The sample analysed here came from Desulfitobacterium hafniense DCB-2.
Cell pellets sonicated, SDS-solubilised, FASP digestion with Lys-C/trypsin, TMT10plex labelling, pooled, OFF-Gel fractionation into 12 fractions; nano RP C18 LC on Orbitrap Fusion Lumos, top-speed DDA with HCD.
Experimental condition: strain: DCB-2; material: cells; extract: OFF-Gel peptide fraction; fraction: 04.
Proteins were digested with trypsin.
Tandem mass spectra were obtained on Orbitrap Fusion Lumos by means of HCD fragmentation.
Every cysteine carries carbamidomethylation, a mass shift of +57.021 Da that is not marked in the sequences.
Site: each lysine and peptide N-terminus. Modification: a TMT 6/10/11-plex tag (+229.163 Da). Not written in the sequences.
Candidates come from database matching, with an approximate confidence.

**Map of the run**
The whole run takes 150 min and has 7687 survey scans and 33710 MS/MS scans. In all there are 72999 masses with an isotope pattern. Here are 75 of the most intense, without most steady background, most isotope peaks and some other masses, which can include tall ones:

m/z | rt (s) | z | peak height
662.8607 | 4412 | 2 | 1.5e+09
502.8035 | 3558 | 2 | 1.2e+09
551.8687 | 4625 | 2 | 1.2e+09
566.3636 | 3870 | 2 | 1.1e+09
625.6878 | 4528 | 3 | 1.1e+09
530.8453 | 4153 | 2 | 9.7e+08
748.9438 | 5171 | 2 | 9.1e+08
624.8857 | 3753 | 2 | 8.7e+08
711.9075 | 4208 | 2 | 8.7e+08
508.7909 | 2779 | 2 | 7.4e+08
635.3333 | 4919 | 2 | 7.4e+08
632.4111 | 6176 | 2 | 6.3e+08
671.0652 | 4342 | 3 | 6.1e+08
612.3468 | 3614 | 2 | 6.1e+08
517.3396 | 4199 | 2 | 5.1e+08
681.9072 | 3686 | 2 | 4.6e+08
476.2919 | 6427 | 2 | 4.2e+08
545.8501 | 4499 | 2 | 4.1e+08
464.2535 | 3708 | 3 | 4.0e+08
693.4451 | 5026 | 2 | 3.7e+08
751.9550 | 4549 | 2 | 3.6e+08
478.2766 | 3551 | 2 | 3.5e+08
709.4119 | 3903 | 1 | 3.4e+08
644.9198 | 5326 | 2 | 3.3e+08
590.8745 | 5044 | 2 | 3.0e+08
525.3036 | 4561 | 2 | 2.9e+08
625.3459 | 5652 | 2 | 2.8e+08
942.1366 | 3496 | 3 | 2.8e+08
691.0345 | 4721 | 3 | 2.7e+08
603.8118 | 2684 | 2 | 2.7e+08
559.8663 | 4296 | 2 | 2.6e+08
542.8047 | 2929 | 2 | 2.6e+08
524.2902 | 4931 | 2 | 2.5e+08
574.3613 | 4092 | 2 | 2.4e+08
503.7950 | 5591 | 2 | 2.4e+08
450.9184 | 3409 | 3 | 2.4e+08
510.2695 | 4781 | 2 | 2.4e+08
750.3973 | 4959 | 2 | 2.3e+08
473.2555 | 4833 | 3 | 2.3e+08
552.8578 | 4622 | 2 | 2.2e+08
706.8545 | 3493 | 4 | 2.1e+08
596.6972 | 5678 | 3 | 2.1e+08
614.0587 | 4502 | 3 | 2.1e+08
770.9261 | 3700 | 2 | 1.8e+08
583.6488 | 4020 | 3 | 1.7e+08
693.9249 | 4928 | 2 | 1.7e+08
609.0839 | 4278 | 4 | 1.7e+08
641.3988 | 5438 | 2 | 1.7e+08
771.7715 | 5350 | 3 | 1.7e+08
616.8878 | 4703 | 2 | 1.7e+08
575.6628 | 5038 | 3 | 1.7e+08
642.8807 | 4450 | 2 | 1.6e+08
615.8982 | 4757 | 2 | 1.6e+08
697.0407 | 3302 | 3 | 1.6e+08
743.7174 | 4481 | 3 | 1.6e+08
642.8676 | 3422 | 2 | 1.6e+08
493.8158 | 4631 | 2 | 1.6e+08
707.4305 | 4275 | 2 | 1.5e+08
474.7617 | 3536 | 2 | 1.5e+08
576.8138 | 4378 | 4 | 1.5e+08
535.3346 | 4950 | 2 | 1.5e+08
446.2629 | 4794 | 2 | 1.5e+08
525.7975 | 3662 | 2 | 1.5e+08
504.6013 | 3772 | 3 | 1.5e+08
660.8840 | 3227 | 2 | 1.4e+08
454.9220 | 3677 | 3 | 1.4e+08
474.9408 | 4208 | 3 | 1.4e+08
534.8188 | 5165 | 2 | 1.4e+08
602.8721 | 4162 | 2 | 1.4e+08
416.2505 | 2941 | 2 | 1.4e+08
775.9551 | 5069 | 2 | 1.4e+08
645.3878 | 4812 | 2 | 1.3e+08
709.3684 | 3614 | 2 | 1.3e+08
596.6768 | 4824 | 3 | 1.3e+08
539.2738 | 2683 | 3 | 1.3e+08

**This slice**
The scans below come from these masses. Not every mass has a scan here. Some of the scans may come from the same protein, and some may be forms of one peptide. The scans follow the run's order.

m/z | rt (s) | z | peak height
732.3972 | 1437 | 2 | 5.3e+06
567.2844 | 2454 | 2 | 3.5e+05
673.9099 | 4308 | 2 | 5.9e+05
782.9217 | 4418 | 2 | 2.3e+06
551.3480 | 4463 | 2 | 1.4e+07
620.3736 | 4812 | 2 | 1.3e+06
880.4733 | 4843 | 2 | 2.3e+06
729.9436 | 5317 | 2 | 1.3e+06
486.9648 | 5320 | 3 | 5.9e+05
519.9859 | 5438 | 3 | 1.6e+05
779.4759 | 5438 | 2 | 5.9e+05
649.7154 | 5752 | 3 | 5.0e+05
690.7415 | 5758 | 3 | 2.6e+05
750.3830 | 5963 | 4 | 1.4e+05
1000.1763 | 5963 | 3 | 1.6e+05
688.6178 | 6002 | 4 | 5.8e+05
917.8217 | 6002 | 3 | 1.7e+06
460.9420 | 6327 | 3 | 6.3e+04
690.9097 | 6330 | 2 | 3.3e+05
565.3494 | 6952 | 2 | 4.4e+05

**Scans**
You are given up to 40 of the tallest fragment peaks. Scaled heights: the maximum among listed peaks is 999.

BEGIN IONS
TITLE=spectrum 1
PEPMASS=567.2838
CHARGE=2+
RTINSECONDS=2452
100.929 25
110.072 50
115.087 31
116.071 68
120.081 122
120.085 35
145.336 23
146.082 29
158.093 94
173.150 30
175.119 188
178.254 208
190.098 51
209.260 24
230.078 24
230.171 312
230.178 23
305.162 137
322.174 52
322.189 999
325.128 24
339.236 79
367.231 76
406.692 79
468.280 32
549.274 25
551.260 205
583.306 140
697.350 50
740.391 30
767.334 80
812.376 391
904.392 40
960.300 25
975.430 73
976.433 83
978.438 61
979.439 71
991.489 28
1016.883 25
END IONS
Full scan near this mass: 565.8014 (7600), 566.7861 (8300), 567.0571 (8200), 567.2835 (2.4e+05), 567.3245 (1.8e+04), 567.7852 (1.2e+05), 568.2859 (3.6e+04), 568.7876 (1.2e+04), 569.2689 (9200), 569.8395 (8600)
Assigned peaks: 175.119 = y(1) | 322.189 = y(2) | 551.260 = y(5) | 767.334 = y(7) | 367.231 = b(1) | 468.280 = b(2) | 583.306 = b(3) | 697.350 = b(5) | 812.376 = b(6) | 406.692 = b(6)(2+) | 158.093 = y(1)-17 | 305.162 = y(2)-17 | 339.236 = a(1) | 230.078 = internal DGG | 110.072 = immonium H | 120.081 = immonium F | 230.171 = intact tag
Peptide candidates:
- HTDGGDFR (confident)
Protein: Small GTP-binding protein (Dhaf_2220, B8FSP2)

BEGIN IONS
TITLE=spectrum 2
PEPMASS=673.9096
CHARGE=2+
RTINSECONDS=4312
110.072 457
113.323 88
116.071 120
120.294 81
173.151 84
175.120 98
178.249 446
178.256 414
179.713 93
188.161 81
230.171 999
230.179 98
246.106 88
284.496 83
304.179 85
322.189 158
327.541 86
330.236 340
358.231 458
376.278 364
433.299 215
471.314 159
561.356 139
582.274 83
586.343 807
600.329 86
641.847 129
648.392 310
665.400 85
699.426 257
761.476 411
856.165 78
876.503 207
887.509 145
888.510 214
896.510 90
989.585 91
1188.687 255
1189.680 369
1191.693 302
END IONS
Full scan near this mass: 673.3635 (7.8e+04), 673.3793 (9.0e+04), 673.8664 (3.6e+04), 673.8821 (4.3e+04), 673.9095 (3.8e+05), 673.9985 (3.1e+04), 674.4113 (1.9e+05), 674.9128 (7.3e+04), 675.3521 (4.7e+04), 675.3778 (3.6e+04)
Assigned peaks: 376.278 = y(1) | 433.299 = y(2) | 561.356 = y(3) | 648.392 = y(4) | 761.476 = y(5) | 876.503 = y(6) | 989.585 = y(7) | 358.231 = b(1) | 471.314 = b(2) | 586.343 = b(3) | 699.426 = b(4) | 896.510 = b(6)-18 | 330.236 = a(1) | 665.400 = precursor-17(2+) | 230.171 = intact tag
Peptide candidates:
- QLDISQGK (confident)
Protein: UPF0342 protein DSY2926 (DSY2926, Q24TC7)

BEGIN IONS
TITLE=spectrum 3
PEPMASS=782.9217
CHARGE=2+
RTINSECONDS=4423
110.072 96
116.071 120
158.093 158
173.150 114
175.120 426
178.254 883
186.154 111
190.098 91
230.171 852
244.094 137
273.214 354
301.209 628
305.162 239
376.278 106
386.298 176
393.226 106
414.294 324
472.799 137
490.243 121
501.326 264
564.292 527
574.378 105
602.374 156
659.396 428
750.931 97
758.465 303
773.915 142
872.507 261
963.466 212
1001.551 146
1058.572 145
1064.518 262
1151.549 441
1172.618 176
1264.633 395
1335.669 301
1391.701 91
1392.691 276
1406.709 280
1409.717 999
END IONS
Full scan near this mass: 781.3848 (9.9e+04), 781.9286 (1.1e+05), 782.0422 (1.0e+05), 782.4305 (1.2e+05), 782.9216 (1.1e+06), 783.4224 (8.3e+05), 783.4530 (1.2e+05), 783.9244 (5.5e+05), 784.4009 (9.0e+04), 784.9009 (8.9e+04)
Assigned peaks: 175.120 = y(1) | 393.226 = y(3) | 564.292 = y(5) | 963.466 = y(9) | 1064.518 = y(10) | 1151.549 = y(11) | 1264.633 = y(12) | 301.209 = b(1) | 414.294 = b(2) | 501.326 = b(3) | 602.374 = b(4) | 659.396 = b(5) | 758.465 = b(6) | 872.507 = b(7) | 1001.551 = b(8) | 1058.572 = b(9) | 1172.618 = b(10) | 158.093 = y(1)-17 | 305.162 = y(2)-17 | 490.243 = y(4)-17 | 273.214 = a(1) | 386.298 = a(2) | 574.378 = a(4) | 773.915 = precursor-18(2+) | 244.094 = internal NE | 230.171 = intact tag
Peptide candidates:
- ALSTGVNEGNAFR (confident)
Protein: Uncharacterized protein (Dhaf_0247, B8G0P6)

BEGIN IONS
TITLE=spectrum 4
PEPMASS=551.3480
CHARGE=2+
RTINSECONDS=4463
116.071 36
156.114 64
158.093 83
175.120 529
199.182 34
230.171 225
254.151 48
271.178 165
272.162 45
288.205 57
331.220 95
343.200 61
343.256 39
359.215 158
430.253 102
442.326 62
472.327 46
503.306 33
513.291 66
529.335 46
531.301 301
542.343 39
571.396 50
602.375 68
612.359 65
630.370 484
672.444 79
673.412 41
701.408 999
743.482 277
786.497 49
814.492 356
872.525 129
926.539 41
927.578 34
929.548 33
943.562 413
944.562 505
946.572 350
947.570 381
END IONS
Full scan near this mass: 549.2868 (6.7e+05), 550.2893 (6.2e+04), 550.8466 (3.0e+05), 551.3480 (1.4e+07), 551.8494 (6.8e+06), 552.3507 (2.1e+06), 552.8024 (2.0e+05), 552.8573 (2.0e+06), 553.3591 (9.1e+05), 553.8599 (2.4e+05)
Assigned peaks: 175.120 = y(1) | 288.205 = y(2) | 472.327 = y(4) | 571.396 = y(5) | 672.444 = y(6) | 743.482 = y(7) | 359.215 = b(1) | 430.253 = b(2) | 531.301 = b(3) | 630.370 = b(4) | 701.408 = b(5) | 814.492 = b(6) | 927.578 = b(7) | 158.093 = y(1)-17 | 271.178 = y(2)-17 | 513.291 = b(3)-18 | 612.359 = b(4)-18 | 331.220 = a(1) | 503.306 = a(3) | 602.375 = a(4) | 673.412 = a(5) | 786.497 = a(6) | 542.343 = precursor-18(2+) | 254.151 = internal ATV-18 | 272.162 = internal ATV | 343.200 = internal ATVA | 230.171 = intact tag
Peptide candidates:
- EATVAIIR (confident)
Protein: Fructose-1,6-bisphosphate aldolase, class II (Dhaf_4839, B8FZ82)

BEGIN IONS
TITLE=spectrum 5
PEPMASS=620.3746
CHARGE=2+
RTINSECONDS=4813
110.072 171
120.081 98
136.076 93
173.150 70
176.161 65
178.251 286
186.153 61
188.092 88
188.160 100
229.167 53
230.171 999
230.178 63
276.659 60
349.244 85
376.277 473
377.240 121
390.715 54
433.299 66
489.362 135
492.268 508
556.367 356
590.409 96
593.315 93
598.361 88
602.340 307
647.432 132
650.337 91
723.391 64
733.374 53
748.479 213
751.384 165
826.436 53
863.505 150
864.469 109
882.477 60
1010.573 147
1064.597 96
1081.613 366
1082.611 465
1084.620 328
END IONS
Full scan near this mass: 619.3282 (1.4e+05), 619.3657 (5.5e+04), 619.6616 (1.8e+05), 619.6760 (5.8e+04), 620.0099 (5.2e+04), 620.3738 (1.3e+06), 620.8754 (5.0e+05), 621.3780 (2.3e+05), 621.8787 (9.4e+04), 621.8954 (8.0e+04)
Assigned peaks: 376.277 = y(1) | 489.362 = y(2) | 590.409 = y(3) | 647.432 = y(4) | 748.479 = y(5) | 863.505 = y(6) | 377.240 = b(1) | 492.268 = b(2) | 593.315 = b(3) | 650.337 = b(4) | 751.384 = b(5) | 864.469 = b(6) | 733.374 = b(5)-18 | 349.244 = a(1) | 723.391 = a(5) | 120.081 = immonium F | 230.171 = intact tag
Peptide candidates:
- FDTGTLK (confident)
Protein: Putative gluconeogenesis factor (Dhaf_4721, B8FXW5)

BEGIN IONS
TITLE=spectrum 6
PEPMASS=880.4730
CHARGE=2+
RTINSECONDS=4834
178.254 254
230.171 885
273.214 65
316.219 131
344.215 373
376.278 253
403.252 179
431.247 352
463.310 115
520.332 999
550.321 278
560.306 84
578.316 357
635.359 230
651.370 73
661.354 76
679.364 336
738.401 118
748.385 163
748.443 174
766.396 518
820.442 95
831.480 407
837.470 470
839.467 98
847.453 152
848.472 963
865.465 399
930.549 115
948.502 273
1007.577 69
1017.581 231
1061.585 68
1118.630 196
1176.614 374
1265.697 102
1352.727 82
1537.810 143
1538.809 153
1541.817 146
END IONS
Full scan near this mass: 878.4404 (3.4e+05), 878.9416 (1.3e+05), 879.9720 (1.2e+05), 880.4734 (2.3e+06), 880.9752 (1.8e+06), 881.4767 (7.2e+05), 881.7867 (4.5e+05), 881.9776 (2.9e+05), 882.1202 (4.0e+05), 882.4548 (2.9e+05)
Assigned peaks: 376.278 = y(1) | 463.310 = y(2) | 520.332 = y(3) | 635.359 = y(4) | 748.443 = y(5) | 344.215 = b(1) | 431.247 = b(2) | 578.316 = b(3) | 679.364 = b(4) | 766.396 = b(5) | 865.465 = b(6) | 831.480 = y(6)-64 | 930.549 = y(7)-64 | 1017.581 = y(8)-64 | 1118.630 = y(9)-64 | 1265.697 = y(10)-64 | 1352.727 = y(11)-64 | 560.306 = b(3)-18 | 661.354 = b(4)-18 | 748.385 = b(5)-18 | 847.453 = b(6)-18 | 948.502 = b(7)-64 | 1061.585 = b(8)-64 | 1176.614 = b(9)-64 | 316.219 = a(1) | 403.252 = a(2) | 550.321 = a(3) | 651.370 = a(4) | 738.401 = a(5) | 837.470 = a(6) | 848.472 = precursor-64(2+) | 230.171 = intact tag
Peptide candidates:
- NSFTSVM[+15.9949]IDGSK (confident)
Protein: Fructose-1,6-bisphosphate aldolase, class II (Dhaf_4839, B8FZ82)

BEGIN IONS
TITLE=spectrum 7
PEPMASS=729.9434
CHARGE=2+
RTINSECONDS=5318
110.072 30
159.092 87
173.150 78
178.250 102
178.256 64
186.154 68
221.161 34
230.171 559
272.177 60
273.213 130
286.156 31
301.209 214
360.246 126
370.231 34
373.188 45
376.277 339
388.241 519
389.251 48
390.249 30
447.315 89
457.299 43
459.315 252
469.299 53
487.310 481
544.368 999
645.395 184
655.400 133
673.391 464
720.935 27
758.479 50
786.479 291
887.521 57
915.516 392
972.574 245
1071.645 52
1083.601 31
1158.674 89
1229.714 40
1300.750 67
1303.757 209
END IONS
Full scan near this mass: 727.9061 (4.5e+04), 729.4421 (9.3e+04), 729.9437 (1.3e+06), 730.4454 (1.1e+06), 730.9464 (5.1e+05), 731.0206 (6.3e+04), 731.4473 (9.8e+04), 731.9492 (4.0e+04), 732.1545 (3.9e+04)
Assigned peaks: 376.277 = y(1) | 447.315 = y(2) | 544.368 = y(3) | 972.574 = y(6) | 1071.645 = y(7) | 1158.674 = y(8) | 301.209 = b(1) | 388.241 = b(2) | 487.310 = b(3) | 673.391 = b(4) | 786.479 = b(5) | 915.516 = b(6) | 1083.601 = b(8) | 655.400 = y(4)-18 | 370.231 = b(2)-18 | 469.299 = b(3)-18 | 273.213 = a(1) | 360.246 = a(2) | 459.315 = a(3) | 645.395 = a(4) | 758.479 = a(5) | 887.521 = a(6) | 720.935 = precursor-18(2+) | 286.156 = internal VW | 373.188 = internal SVW | 159.092 = immonium W | 230.171 = intact tag
Peptide candidates:
- ASVWIEPAK (confident)
Protein: Uncharacterized protein (Dhaf_0247, B8G0P6)

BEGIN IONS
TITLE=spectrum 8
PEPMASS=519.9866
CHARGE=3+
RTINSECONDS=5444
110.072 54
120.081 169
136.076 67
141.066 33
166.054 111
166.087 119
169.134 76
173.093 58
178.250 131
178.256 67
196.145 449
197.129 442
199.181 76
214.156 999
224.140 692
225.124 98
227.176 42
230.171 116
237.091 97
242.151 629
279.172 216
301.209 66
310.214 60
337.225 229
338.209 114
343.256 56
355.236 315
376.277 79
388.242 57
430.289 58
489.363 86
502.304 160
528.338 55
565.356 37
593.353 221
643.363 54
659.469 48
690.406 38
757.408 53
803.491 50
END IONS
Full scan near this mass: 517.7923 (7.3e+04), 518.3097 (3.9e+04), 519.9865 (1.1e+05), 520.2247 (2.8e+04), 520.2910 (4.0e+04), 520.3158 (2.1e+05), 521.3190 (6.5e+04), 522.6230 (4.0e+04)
Assigned peaks: 376.277 = y(1) | 489.363 = y(2) | 659.469 = y(4) | 528.338 = b(4) | 643.363 = b(5) | 757.408 = b(6) | 230.171 = intact tag
Peptide candidates:
- GAGLDNAAGLLK (probable)
Protein: Methylenetetrahydrofolate--tRNA-(uracil-5-)-methyltransferase TrmFO (trmFO, Q24UF0)

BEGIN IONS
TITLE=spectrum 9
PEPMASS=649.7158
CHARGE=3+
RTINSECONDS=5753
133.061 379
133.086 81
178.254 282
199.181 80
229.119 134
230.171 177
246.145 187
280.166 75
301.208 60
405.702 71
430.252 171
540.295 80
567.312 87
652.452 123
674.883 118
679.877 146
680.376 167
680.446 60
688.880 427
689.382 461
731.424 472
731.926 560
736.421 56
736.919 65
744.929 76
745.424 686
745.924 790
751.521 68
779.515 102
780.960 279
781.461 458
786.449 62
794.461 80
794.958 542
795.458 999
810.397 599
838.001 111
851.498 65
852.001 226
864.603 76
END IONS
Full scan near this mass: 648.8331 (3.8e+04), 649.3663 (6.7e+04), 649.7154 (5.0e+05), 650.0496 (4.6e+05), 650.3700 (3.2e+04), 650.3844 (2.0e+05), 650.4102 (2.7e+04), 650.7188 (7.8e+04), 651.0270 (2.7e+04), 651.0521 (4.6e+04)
Assigned peaks: 133.061 = y(1) | 246.145 = y(2) | 301.208 = b(1) | 430.252 = b(2) | 567.312 = b(3) | 810.397 = b(5) | 405.702 = b(5)(2+) | 540.295 = b(7)(2+) | 688.880 = b(10)(2+) | 745.424 = b(11)(2+) | 794.958 = b(12)(2+) | 851.498 = b(13)(2+) | 229.119 = y(2)-17 | 679.877 = b(10)-18(2+) | 736.421 = b(11)-18(2+) | 786.449 = b(12)-17(2+) | 230.171 = intact tag | 680.376 = b(10)-18(2+) 13C | 689.382 = b(10)(2+) 13C | 736.919 = b(11)-18(2+) 13C | 745.924 = b(11)(2+) 13C | 795.458 = b(12)(2+) 13C
Peptide candidates:
- AEHQDIRPLSIVILN (confident)
Protein: Homoserine O-acetyltransferase (metAA, B8FWT4)

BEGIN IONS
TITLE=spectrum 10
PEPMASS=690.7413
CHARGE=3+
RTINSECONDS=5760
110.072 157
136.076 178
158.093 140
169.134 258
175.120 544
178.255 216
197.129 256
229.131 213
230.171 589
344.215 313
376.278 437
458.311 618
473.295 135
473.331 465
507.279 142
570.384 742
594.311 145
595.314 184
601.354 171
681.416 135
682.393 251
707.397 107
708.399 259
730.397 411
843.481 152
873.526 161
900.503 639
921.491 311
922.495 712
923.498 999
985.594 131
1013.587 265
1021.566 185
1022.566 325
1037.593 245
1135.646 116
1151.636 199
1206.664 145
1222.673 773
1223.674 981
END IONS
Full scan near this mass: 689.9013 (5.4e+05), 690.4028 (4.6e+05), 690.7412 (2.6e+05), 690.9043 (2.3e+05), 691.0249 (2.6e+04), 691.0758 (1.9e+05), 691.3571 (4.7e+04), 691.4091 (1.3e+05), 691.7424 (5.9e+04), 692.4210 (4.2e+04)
Assigned peaks: 376.278 = y(1) | 473.331 = y(2) | 570.384 = y(3) | 473.295 = b(3) | 601.354 = b(4) | 730.397 = b(5) | 843.481 = b(6) | 900.503 = b(7) | 1013.587 = b(8) | 681.416 = y(4)-17 | 985.594 = a(8) | 136.076 = immonium Y | 230.171 = intact tag
Peptide candidates:
- TAAQELGLPVYQPPK (confident)
Protein: Methionyl-tRNA formyltransferase (fmt, B8FS80)
Probably co-isolated: NYSIVDVIAR (2+), giving 175.120 = y(1) | 458.311 = y(4) | 507.279 = b(2) | 594.311 = b(3) | 707.397 = b(4) | 921.491 = b(6)

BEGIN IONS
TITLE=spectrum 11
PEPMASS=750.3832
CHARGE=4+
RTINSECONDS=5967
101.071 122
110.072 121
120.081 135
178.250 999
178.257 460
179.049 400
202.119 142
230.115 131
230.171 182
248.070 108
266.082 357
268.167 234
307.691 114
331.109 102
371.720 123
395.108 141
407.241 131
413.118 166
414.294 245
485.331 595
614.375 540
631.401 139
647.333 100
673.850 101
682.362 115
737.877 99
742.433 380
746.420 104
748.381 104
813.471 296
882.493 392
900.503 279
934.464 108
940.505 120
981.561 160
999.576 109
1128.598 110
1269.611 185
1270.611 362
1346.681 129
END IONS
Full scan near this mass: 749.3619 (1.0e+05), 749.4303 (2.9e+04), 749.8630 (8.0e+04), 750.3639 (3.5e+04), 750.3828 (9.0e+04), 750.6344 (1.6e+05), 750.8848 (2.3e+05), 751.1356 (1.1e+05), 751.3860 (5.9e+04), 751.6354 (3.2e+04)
Assigned peaks: 179.049 = y(1) | 266.082 = y(2) | 413.118 = y(3) | 414.294 = b(2) | 485.331 = b(3) | 614.375 = b(4) | 742.433 = b(5) | 813.471 = b(6) | 900.503 = b(7) | 999.576 = b(8) | 248.070 = y(2)-18 | 395.108 = y(3)-18 | 882.493 = b(7)-18 | 981.561 = b(8)-18 | 1128.598 = b(20)-18(2+) | 268.167 = internal PVA | 101.071 = immonium Q | 110.072 = immonium H | 120.081 = immonium F | 230.171 = intact tag
Peptide candidates:
- LAAEQASVPVALHLDHGTSFAQIM[+15.9949]SC (probable)
Protein: Fructose-1,6-bisphosphate aldolase, class II (Dhaf_4839, B8FZ82)

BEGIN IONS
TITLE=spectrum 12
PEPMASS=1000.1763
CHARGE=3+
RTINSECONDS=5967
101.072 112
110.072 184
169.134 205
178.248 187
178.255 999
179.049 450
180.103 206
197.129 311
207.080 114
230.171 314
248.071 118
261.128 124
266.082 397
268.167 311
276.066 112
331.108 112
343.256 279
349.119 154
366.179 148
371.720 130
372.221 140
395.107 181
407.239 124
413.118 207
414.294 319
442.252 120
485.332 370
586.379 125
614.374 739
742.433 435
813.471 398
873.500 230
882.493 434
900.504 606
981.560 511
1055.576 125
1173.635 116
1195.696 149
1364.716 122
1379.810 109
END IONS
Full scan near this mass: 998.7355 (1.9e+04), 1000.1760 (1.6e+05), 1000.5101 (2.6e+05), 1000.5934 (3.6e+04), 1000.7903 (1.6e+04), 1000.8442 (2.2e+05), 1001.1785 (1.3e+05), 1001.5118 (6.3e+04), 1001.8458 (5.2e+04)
The same neutral mass as scan 11, in a different charge state and at about the same time. Recurring here: that scan's b(3), b(4), b(5), b(6), b(7), y(1), y(2) and y(3).
Assigned peaks: 179.049 = y(1) | 266.082 = y(2) | 413.118 = y(3) | 343.256 = b(1) | 414.294 = b(2) | 485.332 = b(3) | 614.374 = b(4) | 742.433 = b(5) | 813.471 = b(6) | 900.504 = b(7) | 1195.696 = b(10) | 1379.810 = b(12) | 248.071 = y(2)-18 | 349.119 = y(3)-64 | 395.107 = y(3)-18 | 882.493 = b(7)-18 | 981.560 = b(8)-18 | 586.379 = a(4) | 169.134 = internal VP-28 | 197.129 = internal VP | 261.128 = internal IM[+15.9949] | 268.167 = internal PVA | 366.179 = internal HLD | 101.072 = immonium Q | 110.072 = immonium H | 230.171 = intact tag
Peptide candidates:
- LAAEQASVPVALHLDHGTSFAQIM[+15.9949]SC (probable)
Protein: Fructose-1,6-bisphosphate aldolase, class II (Dhaf_4839, B8FZ82)

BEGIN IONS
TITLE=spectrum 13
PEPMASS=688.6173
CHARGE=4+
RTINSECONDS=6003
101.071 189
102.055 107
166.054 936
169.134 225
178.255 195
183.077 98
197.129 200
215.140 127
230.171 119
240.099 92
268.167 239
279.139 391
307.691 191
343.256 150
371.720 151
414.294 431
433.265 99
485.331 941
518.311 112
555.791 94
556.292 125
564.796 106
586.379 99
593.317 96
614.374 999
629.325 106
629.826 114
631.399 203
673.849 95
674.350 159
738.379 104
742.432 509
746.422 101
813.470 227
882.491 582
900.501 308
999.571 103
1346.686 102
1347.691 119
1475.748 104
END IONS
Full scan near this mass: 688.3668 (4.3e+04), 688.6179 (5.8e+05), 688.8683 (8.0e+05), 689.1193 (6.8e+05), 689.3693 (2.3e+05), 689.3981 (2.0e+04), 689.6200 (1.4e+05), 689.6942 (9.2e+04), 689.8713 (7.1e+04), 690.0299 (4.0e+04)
Compared with scan 11, this peptide measures about 247.06 Da lighter. Shared peaks include that scan's b(2), b(3), b(4), b(5), b(6), b(7) and b(8). Shifted by that mass: scan 11's y(3) to 166.054 (y(1) here).
Assigned peaks: 166.054 = y(1) | 279.139 = y(2) | 343.256 = b(1) | 414.294 = b(2) | 485.331 = b(3) | 614.374 = b(4) | 742.432 = b(5) | 813.470 = b(6) | 900.501 = b(7) | 999.571 = b(8) | 215.140 = y(2)-64 | 882.491 = b(7)-18 | 586.379 = a(4) | 169.134 = internal VP-28 | 197.129 = internal VP | 268.167 = internal PVA | 518.311 = internal PVALH | 631.399 = internal PVALHL | 101.071 = immonium Q | 102.055 = immonium E | 230.171 = intact tag
Peptide candidates:
- LAAEQASVPVALHLDHGTSFAQIM[+15.9949] (probable)
Protein: Fructose-1,6-bisphosphate aldolase, class II (Dhaf_4839, B8FZ82)

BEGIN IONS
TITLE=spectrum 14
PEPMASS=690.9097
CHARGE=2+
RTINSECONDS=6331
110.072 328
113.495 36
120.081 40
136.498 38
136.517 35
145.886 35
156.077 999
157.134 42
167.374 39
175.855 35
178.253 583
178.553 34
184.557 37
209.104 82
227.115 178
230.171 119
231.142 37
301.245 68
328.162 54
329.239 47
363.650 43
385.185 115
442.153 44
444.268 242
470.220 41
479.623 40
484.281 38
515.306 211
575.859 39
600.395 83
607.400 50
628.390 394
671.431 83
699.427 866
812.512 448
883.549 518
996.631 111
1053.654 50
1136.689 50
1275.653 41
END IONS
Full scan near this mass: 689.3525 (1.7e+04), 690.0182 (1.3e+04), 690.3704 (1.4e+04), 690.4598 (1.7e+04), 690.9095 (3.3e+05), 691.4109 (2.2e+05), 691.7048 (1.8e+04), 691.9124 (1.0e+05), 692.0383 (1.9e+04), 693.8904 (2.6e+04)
Assigned peaks: 156.077 = y(1) | 227.115 = y(2) | 328.162 = y(3) | 385.185 = y(4) | 329.239 = b(1) | 444.268 = b(2) | 515.306 = b(3) | 628.390 = b(4) | 699.427 = b(5) | 812.512 = b(6) | 883.549 = b(7) | 996.631 = b(8) | 1053.654 = b(9) | 209.104 = y(2)-18 | 1136.689 = b(10)-18 | 301.245 = a(1) | 600.395 = a(4) | 671.431 = a(5) | 110.072 = immonium H | 230.171 = intact tag
Peptide candidates:
- VDALAIAIGTAH (confident)
Protein: Fructose-1,6-bisphosphate aldolase, class II (Dhaf_4839, B8FZ82)

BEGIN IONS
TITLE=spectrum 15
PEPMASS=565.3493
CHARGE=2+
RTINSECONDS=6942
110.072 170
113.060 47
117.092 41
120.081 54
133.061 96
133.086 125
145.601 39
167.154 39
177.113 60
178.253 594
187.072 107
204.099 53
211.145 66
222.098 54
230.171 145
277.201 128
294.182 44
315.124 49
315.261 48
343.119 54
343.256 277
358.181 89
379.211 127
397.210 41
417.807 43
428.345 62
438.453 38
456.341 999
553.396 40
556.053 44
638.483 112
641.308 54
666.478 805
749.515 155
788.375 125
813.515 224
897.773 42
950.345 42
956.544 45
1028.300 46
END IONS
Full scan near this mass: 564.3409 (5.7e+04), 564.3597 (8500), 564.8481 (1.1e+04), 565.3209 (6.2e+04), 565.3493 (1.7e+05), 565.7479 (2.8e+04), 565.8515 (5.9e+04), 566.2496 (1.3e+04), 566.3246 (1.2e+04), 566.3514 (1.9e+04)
Assigned peaks: 133.061 = y(1) | 204.099 = y(2) | 343.256 = b(1) | 456.341 = b(2) | 553.396 = b(3) | 666.478 = b(4) | 813.515 = b(5) | 187.072 = y(2)-17 | 749.515 = b(5)-64 | 315.261 = a(1) | 428.345 = a(2) | 638.483 = a(4) | 211.145 = internal IP | 358.181 = internal PLM[+15.9949] | 230.171 = intact tag
Peptide candidates:
- LIPLM[+15.9949]IAN (confident)
Protein: dTDP-glucose 4,6-dehydratase (Dhaf_4468, B8FVR9)

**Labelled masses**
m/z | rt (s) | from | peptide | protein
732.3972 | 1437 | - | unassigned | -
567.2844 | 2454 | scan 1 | HTDGGDFR | Small GTP-binding protein (B8FSP2)
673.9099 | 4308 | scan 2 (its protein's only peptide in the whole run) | QLDISQGK | DSY2926 (rests on one peptide)
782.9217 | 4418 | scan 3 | ALSTGVNEGNAFR | Uncharacterized protein (B8G0P6)
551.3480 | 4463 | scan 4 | EATVAIIR | Fructose-1,6-bisphosphate aldolase, class II (B8FZ82)
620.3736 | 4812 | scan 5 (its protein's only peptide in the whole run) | FDTGTLK | Putative gluconeogenesis factor (B8FXW5) (rests on one peptide)
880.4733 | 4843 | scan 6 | NSFTSVM[+15.9949]IDGSK | Fructose-1,6-bisphosphate aldolase, class II (B8FZ82)
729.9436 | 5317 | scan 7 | ASVWIEPAK | Uncharacterized protein (B8G0P6)
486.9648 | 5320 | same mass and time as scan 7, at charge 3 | ASVWIEPAK | Uncharacterized protein (B8G0P6)
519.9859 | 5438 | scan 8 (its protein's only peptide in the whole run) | GAGLDNAAGLLK | trmFO (rests on one peptide)
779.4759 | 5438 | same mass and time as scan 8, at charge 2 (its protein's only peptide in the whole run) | GAGLDNAAGLLK | trmFO (rests on one peptide)
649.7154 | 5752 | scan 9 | AEHQDIRPLSIVILN | metAA
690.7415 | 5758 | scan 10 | TAAQELGLPVYQPPK | fmt
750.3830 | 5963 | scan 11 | LAAEQASVPVALHLDHGTSFAQIM[+15.9949]SC | Fructose-1,6-bisphosphate aldolase, class II (B8FZ82)
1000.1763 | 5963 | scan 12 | LAAEQASVPVALHLDHGTSFAQIM[+15.9949]SC | Fructose-1,6-bisphosphate aldolase, class II (B8FZ82)
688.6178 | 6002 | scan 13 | LAAEQASVPVALHLDHGTSFAQIM[+15.9949] | Fructose-1,6-bisphosphate aldolase, class II (B8FZ82)
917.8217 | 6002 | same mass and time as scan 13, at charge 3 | LAAEQASVPVALHLDHGTSFAQIM[+15.9949] | Fructose-1,6-bisphosphate aldolase, class II (B8FZ82)
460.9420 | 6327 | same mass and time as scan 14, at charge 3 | VDALAIAIGTAH | Fructose-1,6-bisphosphate aldolase, class II (B8FZ82)
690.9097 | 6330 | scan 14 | VDALAIAIGTAH | Fructose-1,6-bisphosphate aldolase, class II (B8FZ82)
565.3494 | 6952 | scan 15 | LIPLM[+15.9949]IAN | dTDP-glucose 4,6-dehydratase (B8FVR9)

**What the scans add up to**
- Scans 3 and 7: 2 peptides of Uncharacterized protein (Dhaf_0247, B8G0P6). These scans cover residues 46-54 and 417-429 of its 489 residues.
- Scans 4, 6, 11, 12, 13 and 14: 5 peptides of Fructose-1,6-bisphosphate aldolase, class II (Dhaf_4839, B8FZ82). These scans cover residues 68-93, 96-107, 169-180 and 265-272 of its 284 residues.